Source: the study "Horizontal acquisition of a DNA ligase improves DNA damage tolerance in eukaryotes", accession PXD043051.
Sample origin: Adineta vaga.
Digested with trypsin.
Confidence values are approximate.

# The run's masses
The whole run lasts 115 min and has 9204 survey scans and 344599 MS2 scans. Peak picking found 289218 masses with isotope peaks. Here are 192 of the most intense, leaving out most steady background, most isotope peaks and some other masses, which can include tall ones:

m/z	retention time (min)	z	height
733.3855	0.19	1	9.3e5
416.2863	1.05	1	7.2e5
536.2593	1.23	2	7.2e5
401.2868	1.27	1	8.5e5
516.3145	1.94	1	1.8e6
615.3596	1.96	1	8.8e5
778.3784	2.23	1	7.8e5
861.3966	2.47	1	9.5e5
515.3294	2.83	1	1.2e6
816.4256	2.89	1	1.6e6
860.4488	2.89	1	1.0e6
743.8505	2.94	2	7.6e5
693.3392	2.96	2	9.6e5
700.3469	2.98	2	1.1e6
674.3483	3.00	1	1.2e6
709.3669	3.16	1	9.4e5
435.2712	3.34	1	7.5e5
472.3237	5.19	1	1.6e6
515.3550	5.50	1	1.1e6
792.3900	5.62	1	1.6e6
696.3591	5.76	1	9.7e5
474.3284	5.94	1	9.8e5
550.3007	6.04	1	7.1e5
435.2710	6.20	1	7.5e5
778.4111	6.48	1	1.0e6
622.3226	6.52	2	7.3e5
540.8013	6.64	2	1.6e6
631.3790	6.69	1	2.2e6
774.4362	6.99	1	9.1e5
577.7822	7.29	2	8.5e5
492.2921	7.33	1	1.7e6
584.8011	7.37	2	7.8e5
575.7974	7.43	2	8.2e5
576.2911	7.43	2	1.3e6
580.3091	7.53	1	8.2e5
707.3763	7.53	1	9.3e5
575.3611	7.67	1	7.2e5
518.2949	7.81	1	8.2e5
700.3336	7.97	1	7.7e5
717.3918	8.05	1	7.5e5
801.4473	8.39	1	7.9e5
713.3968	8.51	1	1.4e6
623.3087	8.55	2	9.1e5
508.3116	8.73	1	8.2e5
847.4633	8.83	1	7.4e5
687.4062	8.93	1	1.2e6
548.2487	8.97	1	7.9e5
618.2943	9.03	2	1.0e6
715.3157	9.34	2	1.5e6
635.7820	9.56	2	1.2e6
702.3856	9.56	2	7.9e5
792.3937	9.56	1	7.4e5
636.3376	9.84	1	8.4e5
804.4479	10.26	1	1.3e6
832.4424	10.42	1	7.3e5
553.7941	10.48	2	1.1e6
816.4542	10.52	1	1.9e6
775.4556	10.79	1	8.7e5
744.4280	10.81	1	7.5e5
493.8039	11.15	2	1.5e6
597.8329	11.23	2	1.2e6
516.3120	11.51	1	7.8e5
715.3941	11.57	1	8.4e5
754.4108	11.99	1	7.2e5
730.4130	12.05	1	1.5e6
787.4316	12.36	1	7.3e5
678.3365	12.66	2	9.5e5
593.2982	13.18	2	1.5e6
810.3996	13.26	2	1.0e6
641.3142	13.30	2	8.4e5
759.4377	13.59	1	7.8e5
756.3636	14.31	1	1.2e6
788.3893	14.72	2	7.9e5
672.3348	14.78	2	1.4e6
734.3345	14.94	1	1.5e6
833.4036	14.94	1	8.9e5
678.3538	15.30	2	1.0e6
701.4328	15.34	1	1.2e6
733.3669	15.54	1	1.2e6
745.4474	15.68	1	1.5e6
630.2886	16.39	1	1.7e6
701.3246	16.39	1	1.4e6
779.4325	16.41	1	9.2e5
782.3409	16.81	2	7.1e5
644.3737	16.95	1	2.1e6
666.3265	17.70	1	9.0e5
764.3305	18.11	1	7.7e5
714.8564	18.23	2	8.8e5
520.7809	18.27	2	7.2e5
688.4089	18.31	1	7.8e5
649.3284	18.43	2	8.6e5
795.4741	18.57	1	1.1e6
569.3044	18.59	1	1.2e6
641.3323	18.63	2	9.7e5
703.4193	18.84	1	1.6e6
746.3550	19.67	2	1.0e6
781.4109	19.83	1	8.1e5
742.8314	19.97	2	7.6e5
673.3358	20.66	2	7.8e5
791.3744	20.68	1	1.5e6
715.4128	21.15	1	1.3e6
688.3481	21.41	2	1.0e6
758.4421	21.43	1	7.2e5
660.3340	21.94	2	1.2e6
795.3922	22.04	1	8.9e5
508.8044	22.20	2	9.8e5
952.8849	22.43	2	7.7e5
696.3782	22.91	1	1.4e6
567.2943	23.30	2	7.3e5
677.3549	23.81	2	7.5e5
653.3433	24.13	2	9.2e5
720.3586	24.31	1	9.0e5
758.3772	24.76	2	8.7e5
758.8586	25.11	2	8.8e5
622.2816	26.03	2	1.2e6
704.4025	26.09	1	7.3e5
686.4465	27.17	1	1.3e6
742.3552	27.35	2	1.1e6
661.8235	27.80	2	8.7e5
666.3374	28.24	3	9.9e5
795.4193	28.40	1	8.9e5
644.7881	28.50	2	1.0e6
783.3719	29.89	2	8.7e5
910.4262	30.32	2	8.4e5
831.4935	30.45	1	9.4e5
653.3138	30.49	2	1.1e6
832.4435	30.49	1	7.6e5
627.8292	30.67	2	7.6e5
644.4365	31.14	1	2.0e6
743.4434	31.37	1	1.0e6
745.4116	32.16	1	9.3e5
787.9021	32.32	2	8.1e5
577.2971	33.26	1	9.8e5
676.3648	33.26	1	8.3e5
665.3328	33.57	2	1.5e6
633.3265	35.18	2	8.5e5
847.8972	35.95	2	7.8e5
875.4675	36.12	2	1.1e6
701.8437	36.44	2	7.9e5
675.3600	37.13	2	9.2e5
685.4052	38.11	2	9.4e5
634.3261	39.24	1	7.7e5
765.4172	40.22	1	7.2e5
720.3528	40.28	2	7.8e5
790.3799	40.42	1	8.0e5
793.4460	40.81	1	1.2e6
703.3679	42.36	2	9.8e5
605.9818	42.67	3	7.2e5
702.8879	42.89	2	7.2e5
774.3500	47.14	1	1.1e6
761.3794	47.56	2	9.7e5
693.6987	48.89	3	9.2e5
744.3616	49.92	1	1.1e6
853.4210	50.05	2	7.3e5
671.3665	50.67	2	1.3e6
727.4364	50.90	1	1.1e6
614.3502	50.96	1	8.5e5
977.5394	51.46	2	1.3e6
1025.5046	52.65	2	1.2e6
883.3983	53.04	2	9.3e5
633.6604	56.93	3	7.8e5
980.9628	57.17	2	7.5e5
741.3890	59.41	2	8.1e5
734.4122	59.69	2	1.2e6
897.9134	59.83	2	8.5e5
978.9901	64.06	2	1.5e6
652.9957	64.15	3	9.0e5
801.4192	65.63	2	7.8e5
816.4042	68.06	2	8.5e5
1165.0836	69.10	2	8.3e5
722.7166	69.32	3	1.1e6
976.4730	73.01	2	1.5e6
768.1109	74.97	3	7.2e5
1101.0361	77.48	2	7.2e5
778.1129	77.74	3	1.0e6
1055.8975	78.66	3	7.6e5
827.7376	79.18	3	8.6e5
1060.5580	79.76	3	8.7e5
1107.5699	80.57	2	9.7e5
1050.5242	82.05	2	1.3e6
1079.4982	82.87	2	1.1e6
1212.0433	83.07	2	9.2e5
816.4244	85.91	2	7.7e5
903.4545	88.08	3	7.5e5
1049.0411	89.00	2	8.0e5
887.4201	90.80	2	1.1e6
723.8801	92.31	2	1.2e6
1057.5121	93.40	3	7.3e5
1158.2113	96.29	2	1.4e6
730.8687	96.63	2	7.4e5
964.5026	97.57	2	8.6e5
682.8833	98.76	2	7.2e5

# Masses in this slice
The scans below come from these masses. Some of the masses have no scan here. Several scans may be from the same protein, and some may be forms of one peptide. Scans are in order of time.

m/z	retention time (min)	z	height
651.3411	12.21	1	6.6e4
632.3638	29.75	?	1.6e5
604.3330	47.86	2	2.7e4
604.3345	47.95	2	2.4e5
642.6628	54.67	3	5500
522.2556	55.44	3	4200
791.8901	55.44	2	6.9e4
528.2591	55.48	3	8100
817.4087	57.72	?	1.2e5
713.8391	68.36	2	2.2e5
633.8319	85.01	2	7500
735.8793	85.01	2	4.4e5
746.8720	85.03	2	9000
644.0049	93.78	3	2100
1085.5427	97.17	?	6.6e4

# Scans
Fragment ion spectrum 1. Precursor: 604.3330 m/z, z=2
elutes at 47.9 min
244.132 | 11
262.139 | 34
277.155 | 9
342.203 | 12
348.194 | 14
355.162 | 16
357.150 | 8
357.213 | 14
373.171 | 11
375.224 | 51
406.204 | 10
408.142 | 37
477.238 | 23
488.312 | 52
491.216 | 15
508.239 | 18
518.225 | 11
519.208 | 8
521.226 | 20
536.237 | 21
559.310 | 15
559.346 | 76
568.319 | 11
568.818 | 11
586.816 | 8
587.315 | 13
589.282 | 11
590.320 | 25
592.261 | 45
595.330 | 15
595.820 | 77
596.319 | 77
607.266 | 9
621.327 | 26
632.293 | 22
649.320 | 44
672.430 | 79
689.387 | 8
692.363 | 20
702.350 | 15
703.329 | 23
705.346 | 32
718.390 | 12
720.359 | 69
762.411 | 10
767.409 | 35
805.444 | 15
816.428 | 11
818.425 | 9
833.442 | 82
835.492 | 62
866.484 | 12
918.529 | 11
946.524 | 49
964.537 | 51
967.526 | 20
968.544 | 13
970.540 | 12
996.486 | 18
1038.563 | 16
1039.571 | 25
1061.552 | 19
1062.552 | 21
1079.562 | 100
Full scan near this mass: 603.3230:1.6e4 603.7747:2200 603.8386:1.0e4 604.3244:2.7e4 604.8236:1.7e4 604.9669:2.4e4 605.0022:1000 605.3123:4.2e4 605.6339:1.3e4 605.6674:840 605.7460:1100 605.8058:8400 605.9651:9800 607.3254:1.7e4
ID: KDEYLALLDK (0.99)
Identified fragments:
1079.562,y9
833.442,b7
672.430,y6
596.319,parent-NH3^2+i
595.820,parent-NH3^2
559.346,y5
720.359,b6
835.492,y7
488.312,y4
964.537,y8
375.224,y3
946.524,b8
649.320,b5
408.142,DEY internal
262.139,y2
621.327,a5
477.238,EYLA internal
703.329,b6-NH3
632.293,b5-NH3
536.237,b4
1062.552,b9+i
521.226,DEYL internal
692.363,a6
1061.552,b9
508.239,a4
355.162,b3-H2O
702.350,b6-H2O
595.330,parent-H2O^2
805.444,a7
348.194,YLA internal
357.213,y3-H2O
342.203,LLD internal
373.171,b3
518.225,b4-H2O
244.132,b2
918.529,a8
277.155,YL internal
519.208,b4-NH3

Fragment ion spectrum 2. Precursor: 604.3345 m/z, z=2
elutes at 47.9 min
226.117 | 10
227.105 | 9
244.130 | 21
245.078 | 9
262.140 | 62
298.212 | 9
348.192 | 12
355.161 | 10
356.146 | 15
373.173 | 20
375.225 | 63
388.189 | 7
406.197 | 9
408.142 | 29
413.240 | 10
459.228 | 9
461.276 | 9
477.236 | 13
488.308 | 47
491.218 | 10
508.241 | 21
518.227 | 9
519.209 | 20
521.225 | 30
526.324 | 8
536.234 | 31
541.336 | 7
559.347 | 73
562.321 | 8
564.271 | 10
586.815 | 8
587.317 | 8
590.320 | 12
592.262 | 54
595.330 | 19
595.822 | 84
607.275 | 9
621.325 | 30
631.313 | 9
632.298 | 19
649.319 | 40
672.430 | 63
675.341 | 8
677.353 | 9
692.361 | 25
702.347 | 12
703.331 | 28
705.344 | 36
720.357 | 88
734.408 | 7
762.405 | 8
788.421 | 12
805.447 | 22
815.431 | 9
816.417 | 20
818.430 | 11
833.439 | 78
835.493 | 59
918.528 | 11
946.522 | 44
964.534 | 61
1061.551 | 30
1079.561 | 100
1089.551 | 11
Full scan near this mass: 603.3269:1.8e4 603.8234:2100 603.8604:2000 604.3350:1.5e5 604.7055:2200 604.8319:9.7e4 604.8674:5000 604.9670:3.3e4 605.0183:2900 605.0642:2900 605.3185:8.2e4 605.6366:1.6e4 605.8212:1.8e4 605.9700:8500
Same precursor as scan 1 and at about the same time. The peaks in common include scan 1's y2, y3, y4, y5, y6, y7, y8 and y9.
ID: KDEYLALLDK (0.99)
Identified fragments:
1079.561,y9
720.357,b6
595.822,parent-NH3^2
833.439,b7
559.347,y5
375.225,y3
672.430,y6
262.140,y2
964.534,y8
835.493,y7
488.308,y4
946.522,b8
649.319,b5
536.234,b4
621.325,a5
521.225,DEYL internal
1061.551,b9
408.142,DEY internal
703.331,b6-NH3
692.361,a6
805.447,a7
244.130,b2
508.241,a4
373.173,b3
519.209,b4-NH3
816.417,b7-NH3
632.298,b5-NH3
595.330,parent-H2O^2
356.146,b3-NH3
477.236,EYLA internal
702.347,b6-H2O
348.192,YLA internal
918.528,a8
355.161,b3-H2O
413.240,ALLD internal
226.117,b2-H2O
461.276,YLAL internal
815.431,b7-H2O
518.227,b4-H2O
298.212,LAL internal
227.105,b2-NH3
406.197,EYL internal
245.078,DE internal
631.313,b5-H2O
388.189,EYL-H2O internal
541.336,y5-H2O

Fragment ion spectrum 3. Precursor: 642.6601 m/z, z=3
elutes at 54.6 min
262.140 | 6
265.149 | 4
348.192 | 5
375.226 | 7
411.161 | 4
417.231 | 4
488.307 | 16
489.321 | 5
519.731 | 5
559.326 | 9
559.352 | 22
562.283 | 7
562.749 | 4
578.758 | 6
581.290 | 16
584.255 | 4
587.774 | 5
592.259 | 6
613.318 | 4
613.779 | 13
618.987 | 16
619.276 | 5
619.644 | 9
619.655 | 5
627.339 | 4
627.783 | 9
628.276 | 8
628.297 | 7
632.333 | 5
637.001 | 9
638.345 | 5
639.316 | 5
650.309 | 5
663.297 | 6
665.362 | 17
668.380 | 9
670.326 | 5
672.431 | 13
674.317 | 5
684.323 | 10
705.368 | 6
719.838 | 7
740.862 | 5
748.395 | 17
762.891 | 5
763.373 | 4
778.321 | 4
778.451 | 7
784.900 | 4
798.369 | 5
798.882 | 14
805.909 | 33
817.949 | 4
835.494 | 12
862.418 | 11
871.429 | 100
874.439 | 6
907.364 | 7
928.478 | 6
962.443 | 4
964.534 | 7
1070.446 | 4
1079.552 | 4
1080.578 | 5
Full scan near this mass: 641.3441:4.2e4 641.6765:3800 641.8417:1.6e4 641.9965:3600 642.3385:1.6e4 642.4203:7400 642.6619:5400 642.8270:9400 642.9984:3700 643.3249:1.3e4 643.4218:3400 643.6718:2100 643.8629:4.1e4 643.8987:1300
Against scan 2, the neutral mass is about 718.30 Da heavier. Recurring here: scan 2's y2, y3, y4, y5, y6, y7, y8 and y9. Moved by the same mass: scan 2's b2 to 962.443 (b8 here).
ID: AIMDC(+57.02)KKDEYLALLDK (0.99)
Identified fragments:
871.429,y14^2
805.909,y13^2
559.352,y5
748.395,y12^2
581.290,y14^3
488.307,y4
618.987,y15^3
672.431,y6
835.494,y7
862.418,y14-H2O^2
684.323,b11^2
668.380,y11^2
627.783,b10^2
375.226,y3
719.838,b12^2
964.534,y8
262.140,y2
348.192,YLA internal
962.443,b8
417.231,C(+57.02)KK internal
1079.552,y9

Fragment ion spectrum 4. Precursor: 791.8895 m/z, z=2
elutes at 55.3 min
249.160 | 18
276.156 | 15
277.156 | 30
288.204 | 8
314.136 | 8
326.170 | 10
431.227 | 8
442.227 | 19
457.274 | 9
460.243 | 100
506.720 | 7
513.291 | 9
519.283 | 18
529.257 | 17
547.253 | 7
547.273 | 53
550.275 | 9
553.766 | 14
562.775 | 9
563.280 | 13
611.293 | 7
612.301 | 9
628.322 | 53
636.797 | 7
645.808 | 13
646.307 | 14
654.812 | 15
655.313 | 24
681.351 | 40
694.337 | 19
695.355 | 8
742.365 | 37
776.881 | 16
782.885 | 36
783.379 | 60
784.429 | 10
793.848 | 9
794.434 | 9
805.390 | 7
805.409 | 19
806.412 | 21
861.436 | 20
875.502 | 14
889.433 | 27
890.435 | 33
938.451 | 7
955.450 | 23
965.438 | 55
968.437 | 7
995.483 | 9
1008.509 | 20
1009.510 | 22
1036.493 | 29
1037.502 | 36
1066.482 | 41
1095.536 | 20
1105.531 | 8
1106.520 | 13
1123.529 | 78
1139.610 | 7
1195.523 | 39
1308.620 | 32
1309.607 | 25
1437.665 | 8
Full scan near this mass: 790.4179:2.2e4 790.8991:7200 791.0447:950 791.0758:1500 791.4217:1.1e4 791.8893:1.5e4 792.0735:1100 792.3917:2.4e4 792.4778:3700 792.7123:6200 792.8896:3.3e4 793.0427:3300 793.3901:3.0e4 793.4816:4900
ID: RLWGDNFFSPSEK (0.99)
Identified fragments:
460.243,y4
1123.529,b9
783.379,parent-NH3^2
628.322,b5
547.273,y5
742.365,b6
1037.502,b8+i
782.885,parent-H2O^2
1036.493,b8
889.433,b7
955.450,y8
1009.510,a8+i
1095.536,a9
1008.509,a8
861.436,a7
694.337,y6
442.227,y4-H2O
529.257,y5-H2O
276.156,y2
646.307,b11-NH3^2+i
553.766,b9-NH3^2
1106.520,b9-NH3
645.808,b11-NH3^2
513.291,b4
1105.531,b9-H2O
314.136,PSE internal
611.293,b5-NH3

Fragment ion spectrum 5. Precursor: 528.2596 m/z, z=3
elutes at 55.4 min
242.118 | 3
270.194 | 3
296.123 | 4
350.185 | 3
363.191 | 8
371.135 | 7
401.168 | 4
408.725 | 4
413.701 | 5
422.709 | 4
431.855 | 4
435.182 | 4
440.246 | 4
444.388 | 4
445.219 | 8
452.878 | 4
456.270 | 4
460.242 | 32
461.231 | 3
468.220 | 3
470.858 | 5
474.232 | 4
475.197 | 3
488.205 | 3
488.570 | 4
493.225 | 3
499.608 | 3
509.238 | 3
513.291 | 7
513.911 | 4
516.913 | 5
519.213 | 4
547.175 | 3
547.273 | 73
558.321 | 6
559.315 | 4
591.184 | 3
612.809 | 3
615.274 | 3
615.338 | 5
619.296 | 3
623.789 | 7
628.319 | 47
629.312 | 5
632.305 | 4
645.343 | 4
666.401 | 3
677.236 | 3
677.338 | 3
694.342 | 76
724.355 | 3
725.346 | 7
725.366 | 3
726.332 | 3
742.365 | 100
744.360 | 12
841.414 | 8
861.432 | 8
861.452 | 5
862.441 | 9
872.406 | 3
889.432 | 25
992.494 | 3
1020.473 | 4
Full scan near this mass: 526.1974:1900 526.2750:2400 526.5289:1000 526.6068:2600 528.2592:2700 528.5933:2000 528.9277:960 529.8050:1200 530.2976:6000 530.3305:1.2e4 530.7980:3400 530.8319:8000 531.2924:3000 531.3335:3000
The same neutral mass as scan 4, in a different charge state and at about the same time. The peaks in common include that scan's b4, b5, b6, b7, y4, y5 and y6.
ID: RLWGDNFFSPSEK (0.99)
Identified fragments:
742.365,b6
694.342,y6
547.273,y5
628.319,b5
460.242,y4
889.432,b7
445.219,b7^2
363.191,y3
841.414,y7
725.346,b6-NH3
513.291,b4
456.270,b3
401.168,SPSE internal
724.355,b6-H2O
872.406,b7-NH3
270.194,b2

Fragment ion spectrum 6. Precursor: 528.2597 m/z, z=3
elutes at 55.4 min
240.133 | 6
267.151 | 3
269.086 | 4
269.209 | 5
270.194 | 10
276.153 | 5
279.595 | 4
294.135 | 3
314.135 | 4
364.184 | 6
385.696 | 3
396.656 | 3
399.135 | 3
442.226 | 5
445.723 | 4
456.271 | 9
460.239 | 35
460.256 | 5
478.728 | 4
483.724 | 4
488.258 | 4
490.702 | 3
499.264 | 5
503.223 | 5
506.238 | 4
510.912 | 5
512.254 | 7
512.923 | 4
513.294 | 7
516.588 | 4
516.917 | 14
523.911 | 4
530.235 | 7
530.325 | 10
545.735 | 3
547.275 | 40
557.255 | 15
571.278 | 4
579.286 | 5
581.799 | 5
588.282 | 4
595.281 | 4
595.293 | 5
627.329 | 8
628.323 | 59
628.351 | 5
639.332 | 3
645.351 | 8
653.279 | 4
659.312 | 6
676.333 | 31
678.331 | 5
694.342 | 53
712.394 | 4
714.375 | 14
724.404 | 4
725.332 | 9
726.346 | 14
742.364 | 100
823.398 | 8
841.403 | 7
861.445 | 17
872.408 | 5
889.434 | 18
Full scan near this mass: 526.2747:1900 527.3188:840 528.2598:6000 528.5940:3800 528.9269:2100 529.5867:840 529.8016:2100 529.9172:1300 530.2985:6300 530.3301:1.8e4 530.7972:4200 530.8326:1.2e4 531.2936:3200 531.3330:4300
The same precursor as scan 5 and at about the same time. The peaks in common include scan 5's b4, b5, b6, b7, y4, y5, y6 and y7.
ID: RLWGDNFFSPSEK (0.99)
Identified fragments:
742.364,b6
628.323,b5
694.342,y6
547.275,y5
460.239,y4
676.333,y6-H2O
889.434,b7
714.375,a6
270.194,b2
456.271,b3
725.332,b6-NH3
823.398,y7-H2O
513.294,b4
841.403,y7
276.153,y2
872.408,b7-NH3
442.226,y4-H2O
314.135,PSE internal

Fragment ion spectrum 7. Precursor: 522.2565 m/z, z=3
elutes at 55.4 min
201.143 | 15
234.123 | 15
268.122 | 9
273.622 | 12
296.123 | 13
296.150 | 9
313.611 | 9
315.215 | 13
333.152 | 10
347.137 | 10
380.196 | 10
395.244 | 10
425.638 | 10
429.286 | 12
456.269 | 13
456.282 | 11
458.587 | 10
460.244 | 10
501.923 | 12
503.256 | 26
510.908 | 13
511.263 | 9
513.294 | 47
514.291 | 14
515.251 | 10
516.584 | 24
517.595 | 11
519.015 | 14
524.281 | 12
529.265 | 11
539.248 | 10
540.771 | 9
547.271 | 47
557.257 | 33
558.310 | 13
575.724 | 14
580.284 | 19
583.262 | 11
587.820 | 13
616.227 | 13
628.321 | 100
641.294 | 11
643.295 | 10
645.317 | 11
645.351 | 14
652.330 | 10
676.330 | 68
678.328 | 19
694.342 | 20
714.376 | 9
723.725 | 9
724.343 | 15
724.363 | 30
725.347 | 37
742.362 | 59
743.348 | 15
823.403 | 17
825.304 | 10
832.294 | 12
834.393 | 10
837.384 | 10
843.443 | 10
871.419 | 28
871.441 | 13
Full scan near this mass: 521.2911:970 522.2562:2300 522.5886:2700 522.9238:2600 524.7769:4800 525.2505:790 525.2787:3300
ID: no peptide assigned

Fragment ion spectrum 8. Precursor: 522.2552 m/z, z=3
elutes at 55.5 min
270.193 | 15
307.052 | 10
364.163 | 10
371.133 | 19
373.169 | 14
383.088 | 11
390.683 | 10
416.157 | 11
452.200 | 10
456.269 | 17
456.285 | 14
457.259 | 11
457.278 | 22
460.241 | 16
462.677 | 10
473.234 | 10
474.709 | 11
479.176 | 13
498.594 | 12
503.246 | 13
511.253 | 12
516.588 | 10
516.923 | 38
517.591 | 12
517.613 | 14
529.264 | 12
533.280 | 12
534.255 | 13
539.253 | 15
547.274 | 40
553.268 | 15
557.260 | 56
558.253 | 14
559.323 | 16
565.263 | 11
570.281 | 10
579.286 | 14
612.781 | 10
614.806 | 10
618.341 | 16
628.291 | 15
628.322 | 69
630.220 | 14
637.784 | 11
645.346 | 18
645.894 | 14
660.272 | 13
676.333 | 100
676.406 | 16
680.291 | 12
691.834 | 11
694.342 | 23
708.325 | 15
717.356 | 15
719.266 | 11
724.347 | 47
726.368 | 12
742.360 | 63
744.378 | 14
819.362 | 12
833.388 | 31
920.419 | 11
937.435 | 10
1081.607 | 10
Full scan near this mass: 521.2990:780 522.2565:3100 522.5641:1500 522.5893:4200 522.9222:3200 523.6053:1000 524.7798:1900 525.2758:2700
ID: none found

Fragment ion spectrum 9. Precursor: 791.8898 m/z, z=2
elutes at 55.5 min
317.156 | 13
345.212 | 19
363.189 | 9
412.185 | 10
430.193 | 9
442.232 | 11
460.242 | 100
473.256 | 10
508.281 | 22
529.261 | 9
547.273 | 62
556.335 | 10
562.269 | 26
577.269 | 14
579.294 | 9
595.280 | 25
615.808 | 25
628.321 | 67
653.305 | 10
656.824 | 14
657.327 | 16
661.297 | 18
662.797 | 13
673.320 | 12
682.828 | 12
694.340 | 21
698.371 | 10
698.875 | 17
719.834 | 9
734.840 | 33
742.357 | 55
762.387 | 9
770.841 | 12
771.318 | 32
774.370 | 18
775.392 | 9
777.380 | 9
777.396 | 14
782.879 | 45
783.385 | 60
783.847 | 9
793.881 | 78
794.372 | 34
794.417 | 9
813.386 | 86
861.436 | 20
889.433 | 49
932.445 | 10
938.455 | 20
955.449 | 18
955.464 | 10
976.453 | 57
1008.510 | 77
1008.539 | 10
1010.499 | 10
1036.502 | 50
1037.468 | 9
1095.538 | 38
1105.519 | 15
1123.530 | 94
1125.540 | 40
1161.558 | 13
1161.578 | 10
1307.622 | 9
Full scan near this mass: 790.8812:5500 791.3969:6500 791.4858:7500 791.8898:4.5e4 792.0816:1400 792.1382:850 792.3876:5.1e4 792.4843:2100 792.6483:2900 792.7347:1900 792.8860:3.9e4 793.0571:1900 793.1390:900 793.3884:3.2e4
Same precursor as scan 4 and at about the same time. Recurring here: that scan's b6, b7, b8, b9, y4, y5, y6 and y8.
ID: RLWGDNFFSPSEK (0.99)
Identified fragments:
460.242,y4
1123.530,b9
1008.510,a8
628.321,b5
547.273,y5
783.385,parent-NH3^2
742.357,b6
1036.502,b8
889.433,b7
782.879,parent-H2O^2
1095.538,a9
562.269,b9^2
694.340,y6
861.436,a7
955.449,y8
1105.519,b9-H2O
442.232,y4-H2O
1307.622,b11
529.261,y5-H2O
363.189,y3

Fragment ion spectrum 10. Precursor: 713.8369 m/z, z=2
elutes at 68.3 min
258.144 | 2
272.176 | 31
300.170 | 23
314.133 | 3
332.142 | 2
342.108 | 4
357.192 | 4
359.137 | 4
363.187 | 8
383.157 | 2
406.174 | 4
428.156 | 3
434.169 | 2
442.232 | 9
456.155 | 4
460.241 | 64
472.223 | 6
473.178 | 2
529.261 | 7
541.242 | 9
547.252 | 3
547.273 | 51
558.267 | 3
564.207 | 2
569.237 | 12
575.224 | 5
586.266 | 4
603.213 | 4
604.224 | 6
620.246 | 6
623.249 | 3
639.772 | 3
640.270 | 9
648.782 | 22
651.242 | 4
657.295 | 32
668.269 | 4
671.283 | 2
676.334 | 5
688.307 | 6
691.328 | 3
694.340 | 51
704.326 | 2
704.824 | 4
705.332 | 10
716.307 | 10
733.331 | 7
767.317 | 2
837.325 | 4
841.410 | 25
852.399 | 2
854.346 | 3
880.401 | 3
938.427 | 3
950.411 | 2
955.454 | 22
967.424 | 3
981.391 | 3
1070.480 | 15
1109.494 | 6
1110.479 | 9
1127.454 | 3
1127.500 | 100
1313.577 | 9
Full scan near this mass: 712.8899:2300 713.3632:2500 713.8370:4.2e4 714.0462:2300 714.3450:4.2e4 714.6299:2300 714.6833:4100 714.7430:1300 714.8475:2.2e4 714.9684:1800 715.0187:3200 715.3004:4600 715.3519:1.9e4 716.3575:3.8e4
Relative to scan 5, this peptide measures about 156.10 Da lighter. Shared peaks include that scan's y3, y4, y5, y6 and y7. Moved by the same mass: scan 5's b3 to 300.170 (b2 here), b4 to 357.192 (b3 here), b5 to 472.223 (b4 here), b6 to 586.266 (b5 here), b7 to 733.331 (b6 here).
ID: LWGDNFFSPSEK (0.99)
Identified fragments:
1127.500,y10
460.241,y4
547.273,y5
694.340,y6
657.295,y11^2
272.176,a2
841.410,y7
300.170,b2
648.782,y11-NH3^2
955.454,y8
1070.480,y9
569.237,b5-NH3
705.332,a6
716.307,b6-NH3
442.232,y4-H2O
1313.577,y11
1110.479,y10-NH3
363.187,y3
733.331,b6
529.261,y5-H2O
1109.494,y10-H2O
472.223,b4
676.334,y6-H2O
359.137,WGD internal
357.192,b3
586.266,b5
704.824,parent-H2O^2
938.427,y8-NH3
967.424,b8
880.401,b7
314.133,PSE internal
558.267,a5
434.169,GDNF internal
950.411,b8-NH3
258.144,y2-H2O
473.178,WGDN internal
852.399,a7

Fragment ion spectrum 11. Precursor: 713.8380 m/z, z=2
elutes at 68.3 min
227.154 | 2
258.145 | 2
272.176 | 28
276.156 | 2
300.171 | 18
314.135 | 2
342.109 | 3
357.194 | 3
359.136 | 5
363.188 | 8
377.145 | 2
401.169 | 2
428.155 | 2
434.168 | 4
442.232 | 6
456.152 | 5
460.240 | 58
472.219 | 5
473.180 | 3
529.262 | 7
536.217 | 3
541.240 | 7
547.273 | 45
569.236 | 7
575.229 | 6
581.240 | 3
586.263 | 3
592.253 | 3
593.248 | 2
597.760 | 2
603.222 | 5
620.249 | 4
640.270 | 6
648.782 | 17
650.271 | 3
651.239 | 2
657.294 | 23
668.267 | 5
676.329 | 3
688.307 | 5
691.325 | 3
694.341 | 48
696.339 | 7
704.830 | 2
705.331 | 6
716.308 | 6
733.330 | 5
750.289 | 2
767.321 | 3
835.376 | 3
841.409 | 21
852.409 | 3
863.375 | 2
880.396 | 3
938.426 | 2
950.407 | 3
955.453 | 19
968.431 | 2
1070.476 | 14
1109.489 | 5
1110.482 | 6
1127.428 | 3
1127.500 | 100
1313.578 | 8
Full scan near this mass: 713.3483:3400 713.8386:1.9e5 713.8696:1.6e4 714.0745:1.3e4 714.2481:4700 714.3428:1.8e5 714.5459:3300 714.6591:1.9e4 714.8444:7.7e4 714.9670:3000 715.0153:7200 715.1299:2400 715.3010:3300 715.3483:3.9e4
Same precursor as scan 10 and at about the same time. Recurring here: that scan's y5, y6, y7, y8, y9, y10, y11 and y11^2.
ID: LWGDNFFSPSEK (0.99)
Identified fragments:
1127.500,y10
460.240,y4
694.341,y6
547.273,y5
272.176,a2
657.294,y11^2
841.409,y7
955.453,y8
300.171,b2
648.782,y11-NH3^2
1070.476,y9
1313.578,y11
363.188,y3
569.236,b5-NH3
529.262,y5-H2O
442.232,y4-H2O
1110.482,y10-NH3
716.308,b6-NH3
705.331,a6
733.330,b6
1109.489,y10-H2O
359.136,WGD internal
472.219,b4
434.168,GDNF internal
676.329,y6-H2O
586.263,b5
880.396,b7
357.194,b3
473.180,WGDN internal
852.409,a7
950.407,b8-NH3
276.156,y2
863.375,b7-NH3
401.169,SPSE internal
938.426,y8-NH3
704.830,parent-H2O^2
314.135,PSE internal
258.145,y2-H2O
377.145,DNF internal

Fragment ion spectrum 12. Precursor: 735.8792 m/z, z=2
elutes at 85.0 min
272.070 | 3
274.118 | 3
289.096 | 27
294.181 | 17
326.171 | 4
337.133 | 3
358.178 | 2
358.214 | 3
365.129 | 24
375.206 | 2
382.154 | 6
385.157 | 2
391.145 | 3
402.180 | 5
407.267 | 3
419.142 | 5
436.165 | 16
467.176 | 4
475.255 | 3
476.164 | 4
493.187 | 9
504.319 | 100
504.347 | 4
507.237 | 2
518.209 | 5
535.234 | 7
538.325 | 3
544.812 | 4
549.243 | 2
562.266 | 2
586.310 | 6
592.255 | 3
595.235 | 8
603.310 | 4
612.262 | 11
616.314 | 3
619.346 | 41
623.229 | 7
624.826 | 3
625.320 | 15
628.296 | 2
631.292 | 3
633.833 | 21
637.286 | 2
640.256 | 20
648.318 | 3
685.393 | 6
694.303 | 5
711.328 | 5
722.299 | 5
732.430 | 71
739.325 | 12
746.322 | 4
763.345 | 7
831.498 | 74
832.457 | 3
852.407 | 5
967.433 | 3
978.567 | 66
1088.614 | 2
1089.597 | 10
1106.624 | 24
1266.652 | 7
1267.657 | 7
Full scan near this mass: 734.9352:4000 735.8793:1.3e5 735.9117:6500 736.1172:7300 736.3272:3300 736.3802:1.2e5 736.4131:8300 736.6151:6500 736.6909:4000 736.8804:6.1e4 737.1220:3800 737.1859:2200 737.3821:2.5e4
ID: GFC(+57.02)QFVLDPIFK (0.99)
Identified fragments:
504.319,y4
831.498,y7
732.430,y6
978.567,y8
619.346,y5
289.096,C(+57.02)Q internal
365.129,b3
1106.624,y9
633.833,y10^2
640.256,b5
294.181,y2
436.165,FC(+57.02)Q internal
625.320,y10-NH3^2
739.325,b6
612.262,a5
1089.597,y9-NH3
493.187,b4
535.234,C(+57.02)QFV internal
1267.657,y10+i
1266.652,y10
623.229,b5-NH3
852.407,b7
711.328,a6
722.299,b6-NH3
326.171,LDP internal
476.164,b4-NH3
544.812,y9-H2O^2
337.133,a3
624.826,y10-H2O^2
967.433,b8
475.255,FVLD internal
358.214,PIF internal
407.267,y3
375.206,QFV internal
1088.614,y9-H2O

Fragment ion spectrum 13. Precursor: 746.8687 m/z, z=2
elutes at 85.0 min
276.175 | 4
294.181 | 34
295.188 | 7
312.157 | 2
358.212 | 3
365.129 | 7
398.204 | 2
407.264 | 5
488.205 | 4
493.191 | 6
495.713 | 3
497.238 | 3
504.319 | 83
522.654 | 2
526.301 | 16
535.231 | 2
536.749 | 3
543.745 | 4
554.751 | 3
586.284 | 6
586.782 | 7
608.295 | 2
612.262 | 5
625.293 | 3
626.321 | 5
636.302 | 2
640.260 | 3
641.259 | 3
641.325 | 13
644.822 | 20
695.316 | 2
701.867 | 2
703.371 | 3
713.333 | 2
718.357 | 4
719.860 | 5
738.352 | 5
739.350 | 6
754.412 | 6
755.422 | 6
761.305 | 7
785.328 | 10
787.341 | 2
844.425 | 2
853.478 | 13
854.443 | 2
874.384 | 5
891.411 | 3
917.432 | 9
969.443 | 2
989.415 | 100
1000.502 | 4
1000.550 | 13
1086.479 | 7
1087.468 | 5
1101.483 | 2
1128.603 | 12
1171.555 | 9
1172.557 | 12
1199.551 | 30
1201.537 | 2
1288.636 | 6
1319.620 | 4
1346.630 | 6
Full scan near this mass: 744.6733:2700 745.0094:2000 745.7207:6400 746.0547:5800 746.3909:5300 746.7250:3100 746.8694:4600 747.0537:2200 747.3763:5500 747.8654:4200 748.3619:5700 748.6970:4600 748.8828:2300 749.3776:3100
Compared with scan 12, the neutral mass is about 21.98 Da heavier. The peaks in common include that scan's b3, b4, b5, y2, y3 and y4. Moved by the same mass: that scan's b8 to 989.415, y5 to 641.325, y6 to 754.412, y7 to 853.478, y8 to 1000.550.
ID: GFC(+57.02)QFVLDPIFK plus a sodium ion in place of a proton (+21.982 Da), site not determined (0.90)
Identified fragments:
989.415,b8
504.319,y4
294.181,y2
1199.551,b10
644.822,y10^2
641.325,y5
1000.550,y8
853.478,y7
1172.557,a10+i
1128.603,y9
1171.555,a10
365.129,b3
1086.479,b9
493.191,b4
754.412,y6
1288.636,y10
1346.630,b11
738.352,parent-NH3^2
612.262,a5
407.264,y3
718.357,y11^2
497.238,FVLD(+21.98) internal
358.212,PIF internal
640.260,b5
535.231,C(+57.02)QFV internal
636.302,y10-NH3^2

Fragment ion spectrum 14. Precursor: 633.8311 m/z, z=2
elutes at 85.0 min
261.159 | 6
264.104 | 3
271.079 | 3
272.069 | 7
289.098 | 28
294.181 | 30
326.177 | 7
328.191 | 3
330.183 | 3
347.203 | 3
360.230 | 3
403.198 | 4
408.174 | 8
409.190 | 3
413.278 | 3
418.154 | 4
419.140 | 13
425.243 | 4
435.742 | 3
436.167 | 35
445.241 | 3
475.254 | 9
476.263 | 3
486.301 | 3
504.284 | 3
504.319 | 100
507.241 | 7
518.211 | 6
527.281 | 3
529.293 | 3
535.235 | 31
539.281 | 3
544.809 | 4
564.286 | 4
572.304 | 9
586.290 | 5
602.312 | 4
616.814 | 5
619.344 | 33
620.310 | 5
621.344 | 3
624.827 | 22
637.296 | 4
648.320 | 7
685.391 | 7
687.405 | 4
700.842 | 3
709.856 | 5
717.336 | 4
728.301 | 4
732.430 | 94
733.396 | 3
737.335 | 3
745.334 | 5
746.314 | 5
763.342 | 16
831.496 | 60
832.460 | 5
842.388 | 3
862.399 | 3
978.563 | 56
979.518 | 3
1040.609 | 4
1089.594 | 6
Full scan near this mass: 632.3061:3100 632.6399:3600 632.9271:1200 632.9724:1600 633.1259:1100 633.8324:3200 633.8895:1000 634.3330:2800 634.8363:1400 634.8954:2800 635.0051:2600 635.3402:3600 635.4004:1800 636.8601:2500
Against scan 12, the neutral mass is about 204.10 Da lighter. The two peak together, so the shorter may have broken off the longer in the ion source. Shared peaks include scan 12's y2, y4, y5, y6, y7 and y8. Moved by the same mass: that scan's b4 to 289.098 (b2 here), b5 to 436.167 (b3 here), b6 to 535.235 (b4 here), b7 to 648.320 (b5 here), b8 to 763.342 (b6 here).
ID: C(+57.02)QFVLDPIFK (0.99)
Identified fragments:
504.319,y4
732.430,y6
831.496,y7
978.563,y8
436.167,b3
619.344,y5
535.235,b4
294.181,y2
289.098,b2
624.827,parent-H2O^2
763.342,b6
419.140,b3-NH3
475.254,FVLD internal
408.174,a3
272.069,b2-NH3
648.320,b5
507.241,a4
261.159,IF internal
1089.594,y9-NH3
518.211,b4-NH3
745.334,b6-H2O
746.314,b6-NH3
418.154,b3-H2O
544.809,y9-H2O^2
425.243,VLDP internal
602.312,y5-NH3
360.230,FVL internal
842.388,b7-H2O

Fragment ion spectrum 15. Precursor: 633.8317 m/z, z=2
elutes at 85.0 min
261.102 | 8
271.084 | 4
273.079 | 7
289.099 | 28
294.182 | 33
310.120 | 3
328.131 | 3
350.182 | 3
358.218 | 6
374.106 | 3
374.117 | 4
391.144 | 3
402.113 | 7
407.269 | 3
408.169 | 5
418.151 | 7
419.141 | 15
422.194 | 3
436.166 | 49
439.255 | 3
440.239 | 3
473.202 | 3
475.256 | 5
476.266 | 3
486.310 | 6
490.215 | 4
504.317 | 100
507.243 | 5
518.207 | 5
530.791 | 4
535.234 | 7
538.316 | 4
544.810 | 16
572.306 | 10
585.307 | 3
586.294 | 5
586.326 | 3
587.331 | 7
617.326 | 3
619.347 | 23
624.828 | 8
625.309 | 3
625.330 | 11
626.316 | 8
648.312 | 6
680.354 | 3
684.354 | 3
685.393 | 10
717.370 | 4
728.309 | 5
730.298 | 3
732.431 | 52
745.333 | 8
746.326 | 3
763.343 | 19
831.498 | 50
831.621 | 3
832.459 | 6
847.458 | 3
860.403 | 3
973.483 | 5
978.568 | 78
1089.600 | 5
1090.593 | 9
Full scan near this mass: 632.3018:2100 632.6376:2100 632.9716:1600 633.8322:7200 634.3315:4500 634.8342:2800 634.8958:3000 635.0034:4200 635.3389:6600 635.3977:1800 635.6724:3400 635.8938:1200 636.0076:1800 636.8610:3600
Same precursor as scan 14 and at about the same time. The peaks in common include that scan's b5, b6, y2, y4, y5, y6, y7 and y8.
ID: C(+57.02)QFVLDPIFK (0.99)
Identified fragments:
504.317,y4
978.568,y8
732.431,y6
831.498,y7
436.166,b3
294.182,y2
289.099,b2
619.347,y5
763.343,b6
544.810,y9-H2O^2
419.141,b3-NH3
625.330,parent-H2O^2+i
261.102,a2
745.333,b6-H2O
624.828,parent-H2O^2
535.234,b4
418.151,b3-H2O
486.310,y4-H2O
648.312,b5
408.169,a3
475.256,FVLD internal
973.483,b8
1089.600,y9-NH3
518.207,b4-NH3
271.084,b2-H2O
439.255,LDPI internal
860.403,b7
746.326,b6-NH3
407.269,y3

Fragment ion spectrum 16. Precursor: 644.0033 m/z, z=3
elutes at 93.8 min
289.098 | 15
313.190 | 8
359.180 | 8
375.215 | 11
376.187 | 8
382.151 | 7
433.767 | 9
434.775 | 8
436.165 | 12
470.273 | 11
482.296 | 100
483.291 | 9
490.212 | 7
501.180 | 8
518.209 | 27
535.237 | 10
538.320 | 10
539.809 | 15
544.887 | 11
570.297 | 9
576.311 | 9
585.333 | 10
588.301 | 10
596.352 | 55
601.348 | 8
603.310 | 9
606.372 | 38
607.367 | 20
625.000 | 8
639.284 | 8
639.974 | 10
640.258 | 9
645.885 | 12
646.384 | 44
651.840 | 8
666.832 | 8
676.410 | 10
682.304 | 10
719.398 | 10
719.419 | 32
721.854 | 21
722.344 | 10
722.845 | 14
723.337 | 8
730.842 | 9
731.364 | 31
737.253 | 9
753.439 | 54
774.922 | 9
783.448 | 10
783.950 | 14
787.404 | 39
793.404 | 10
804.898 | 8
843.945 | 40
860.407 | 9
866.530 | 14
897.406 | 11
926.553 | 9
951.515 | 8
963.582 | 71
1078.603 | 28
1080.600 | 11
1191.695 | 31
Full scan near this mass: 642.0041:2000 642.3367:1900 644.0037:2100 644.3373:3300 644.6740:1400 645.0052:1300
Relative to scan 12, the neutral mass is about 459.24 Da heavier. Recurring here: scan 12's b5. Moved by the same mass: that scan's y2 to 753.439 (y5 here), y3 to 866.530 (y6 here), y4 to 963.582 (y7 here), y5 to 1078.603 (y8 here), y6 to 1191.695 (y9 here).
ID: GFC(+57.02)QFVLDPIFK(+57.02)VFR (0.70)
Identified fragments:
482.296,y7^2
963.582,y7
596.352,y9^2
753.439,y5
606.372,y4
719.419,y11^2
1191.695,y9
1078.603,y8
539.809,y8^2
289.098,C(+57.02)Q internal
783.950,y12^2+i
866.530,y6
436.165,FC(+57.02)Q internal
645.885,y10^2
535.237,C(+57.02)QFV internal
783.448,y12^2
640.258,b5
433.767,y6^2
625.000,y14^3

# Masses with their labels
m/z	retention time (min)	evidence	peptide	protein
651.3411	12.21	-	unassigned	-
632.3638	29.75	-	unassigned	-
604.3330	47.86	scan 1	KDEYLALLDK	Tr-type G domain-containing protein (A0A814UJL4)
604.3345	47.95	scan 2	KDEYLALLDK	Tr-type G domain-containing protein (A0A814UJL4)
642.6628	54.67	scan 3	AIMDC(+57.02)KKDEYLALLDK	Tr-type G domain-containing protein (A0A814UJL4)
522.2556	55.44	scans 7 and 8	unassigned	-
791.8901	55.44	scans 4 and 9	RLWGDNFFSPSEK	Tr-type G domain-containing protein (A0A814UJL4)
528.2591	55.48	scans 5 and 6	RLWGDNFFSPSEK	Tr-type G domain-containing protein (A0A814UJL4)
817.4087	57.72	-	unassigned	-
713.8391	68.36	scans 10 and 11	LWGDNFFSPSEK	Tr-type G domain-containing protein (A0A814UJL4)
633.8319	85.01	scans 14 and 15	C(+57.02)QFVLDPIFK	Tr-type G domain-containing protein (A0A814UJL4)
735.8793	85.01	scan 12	GFC(+57.02)QFVLDPIFK	Tr-type G domain-containing protein (A0A814UJL4)
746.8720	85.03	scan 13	GFC(+57.02)QFVLDPIFK with a sodium ion in place of a proton (+21.982 Da) (unlocalised)	Tr-type G domain-containing protein (A0A814UJL4)
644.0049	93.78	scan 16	GFC(+57.02)QFVLDPIFK(+57.02)VFR (uncertain)	Tr-type G domain-containing protein (A0A814UJL4), if the peptide is right
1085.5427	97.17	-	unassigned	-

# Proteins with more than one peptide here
- Scans 1, 2, 3, 4, 5, 6, 9, 10, 11, 12, 13, 14 and 15: 6 peptides of Tr-type G domain-containing protein (IZO911_LOCUS27086, A0A814UJL4, Adineta steineri). These scans cover residues 247-259, 272-283 and 287-302 of its 845 residues. Scan 16 may belong here too.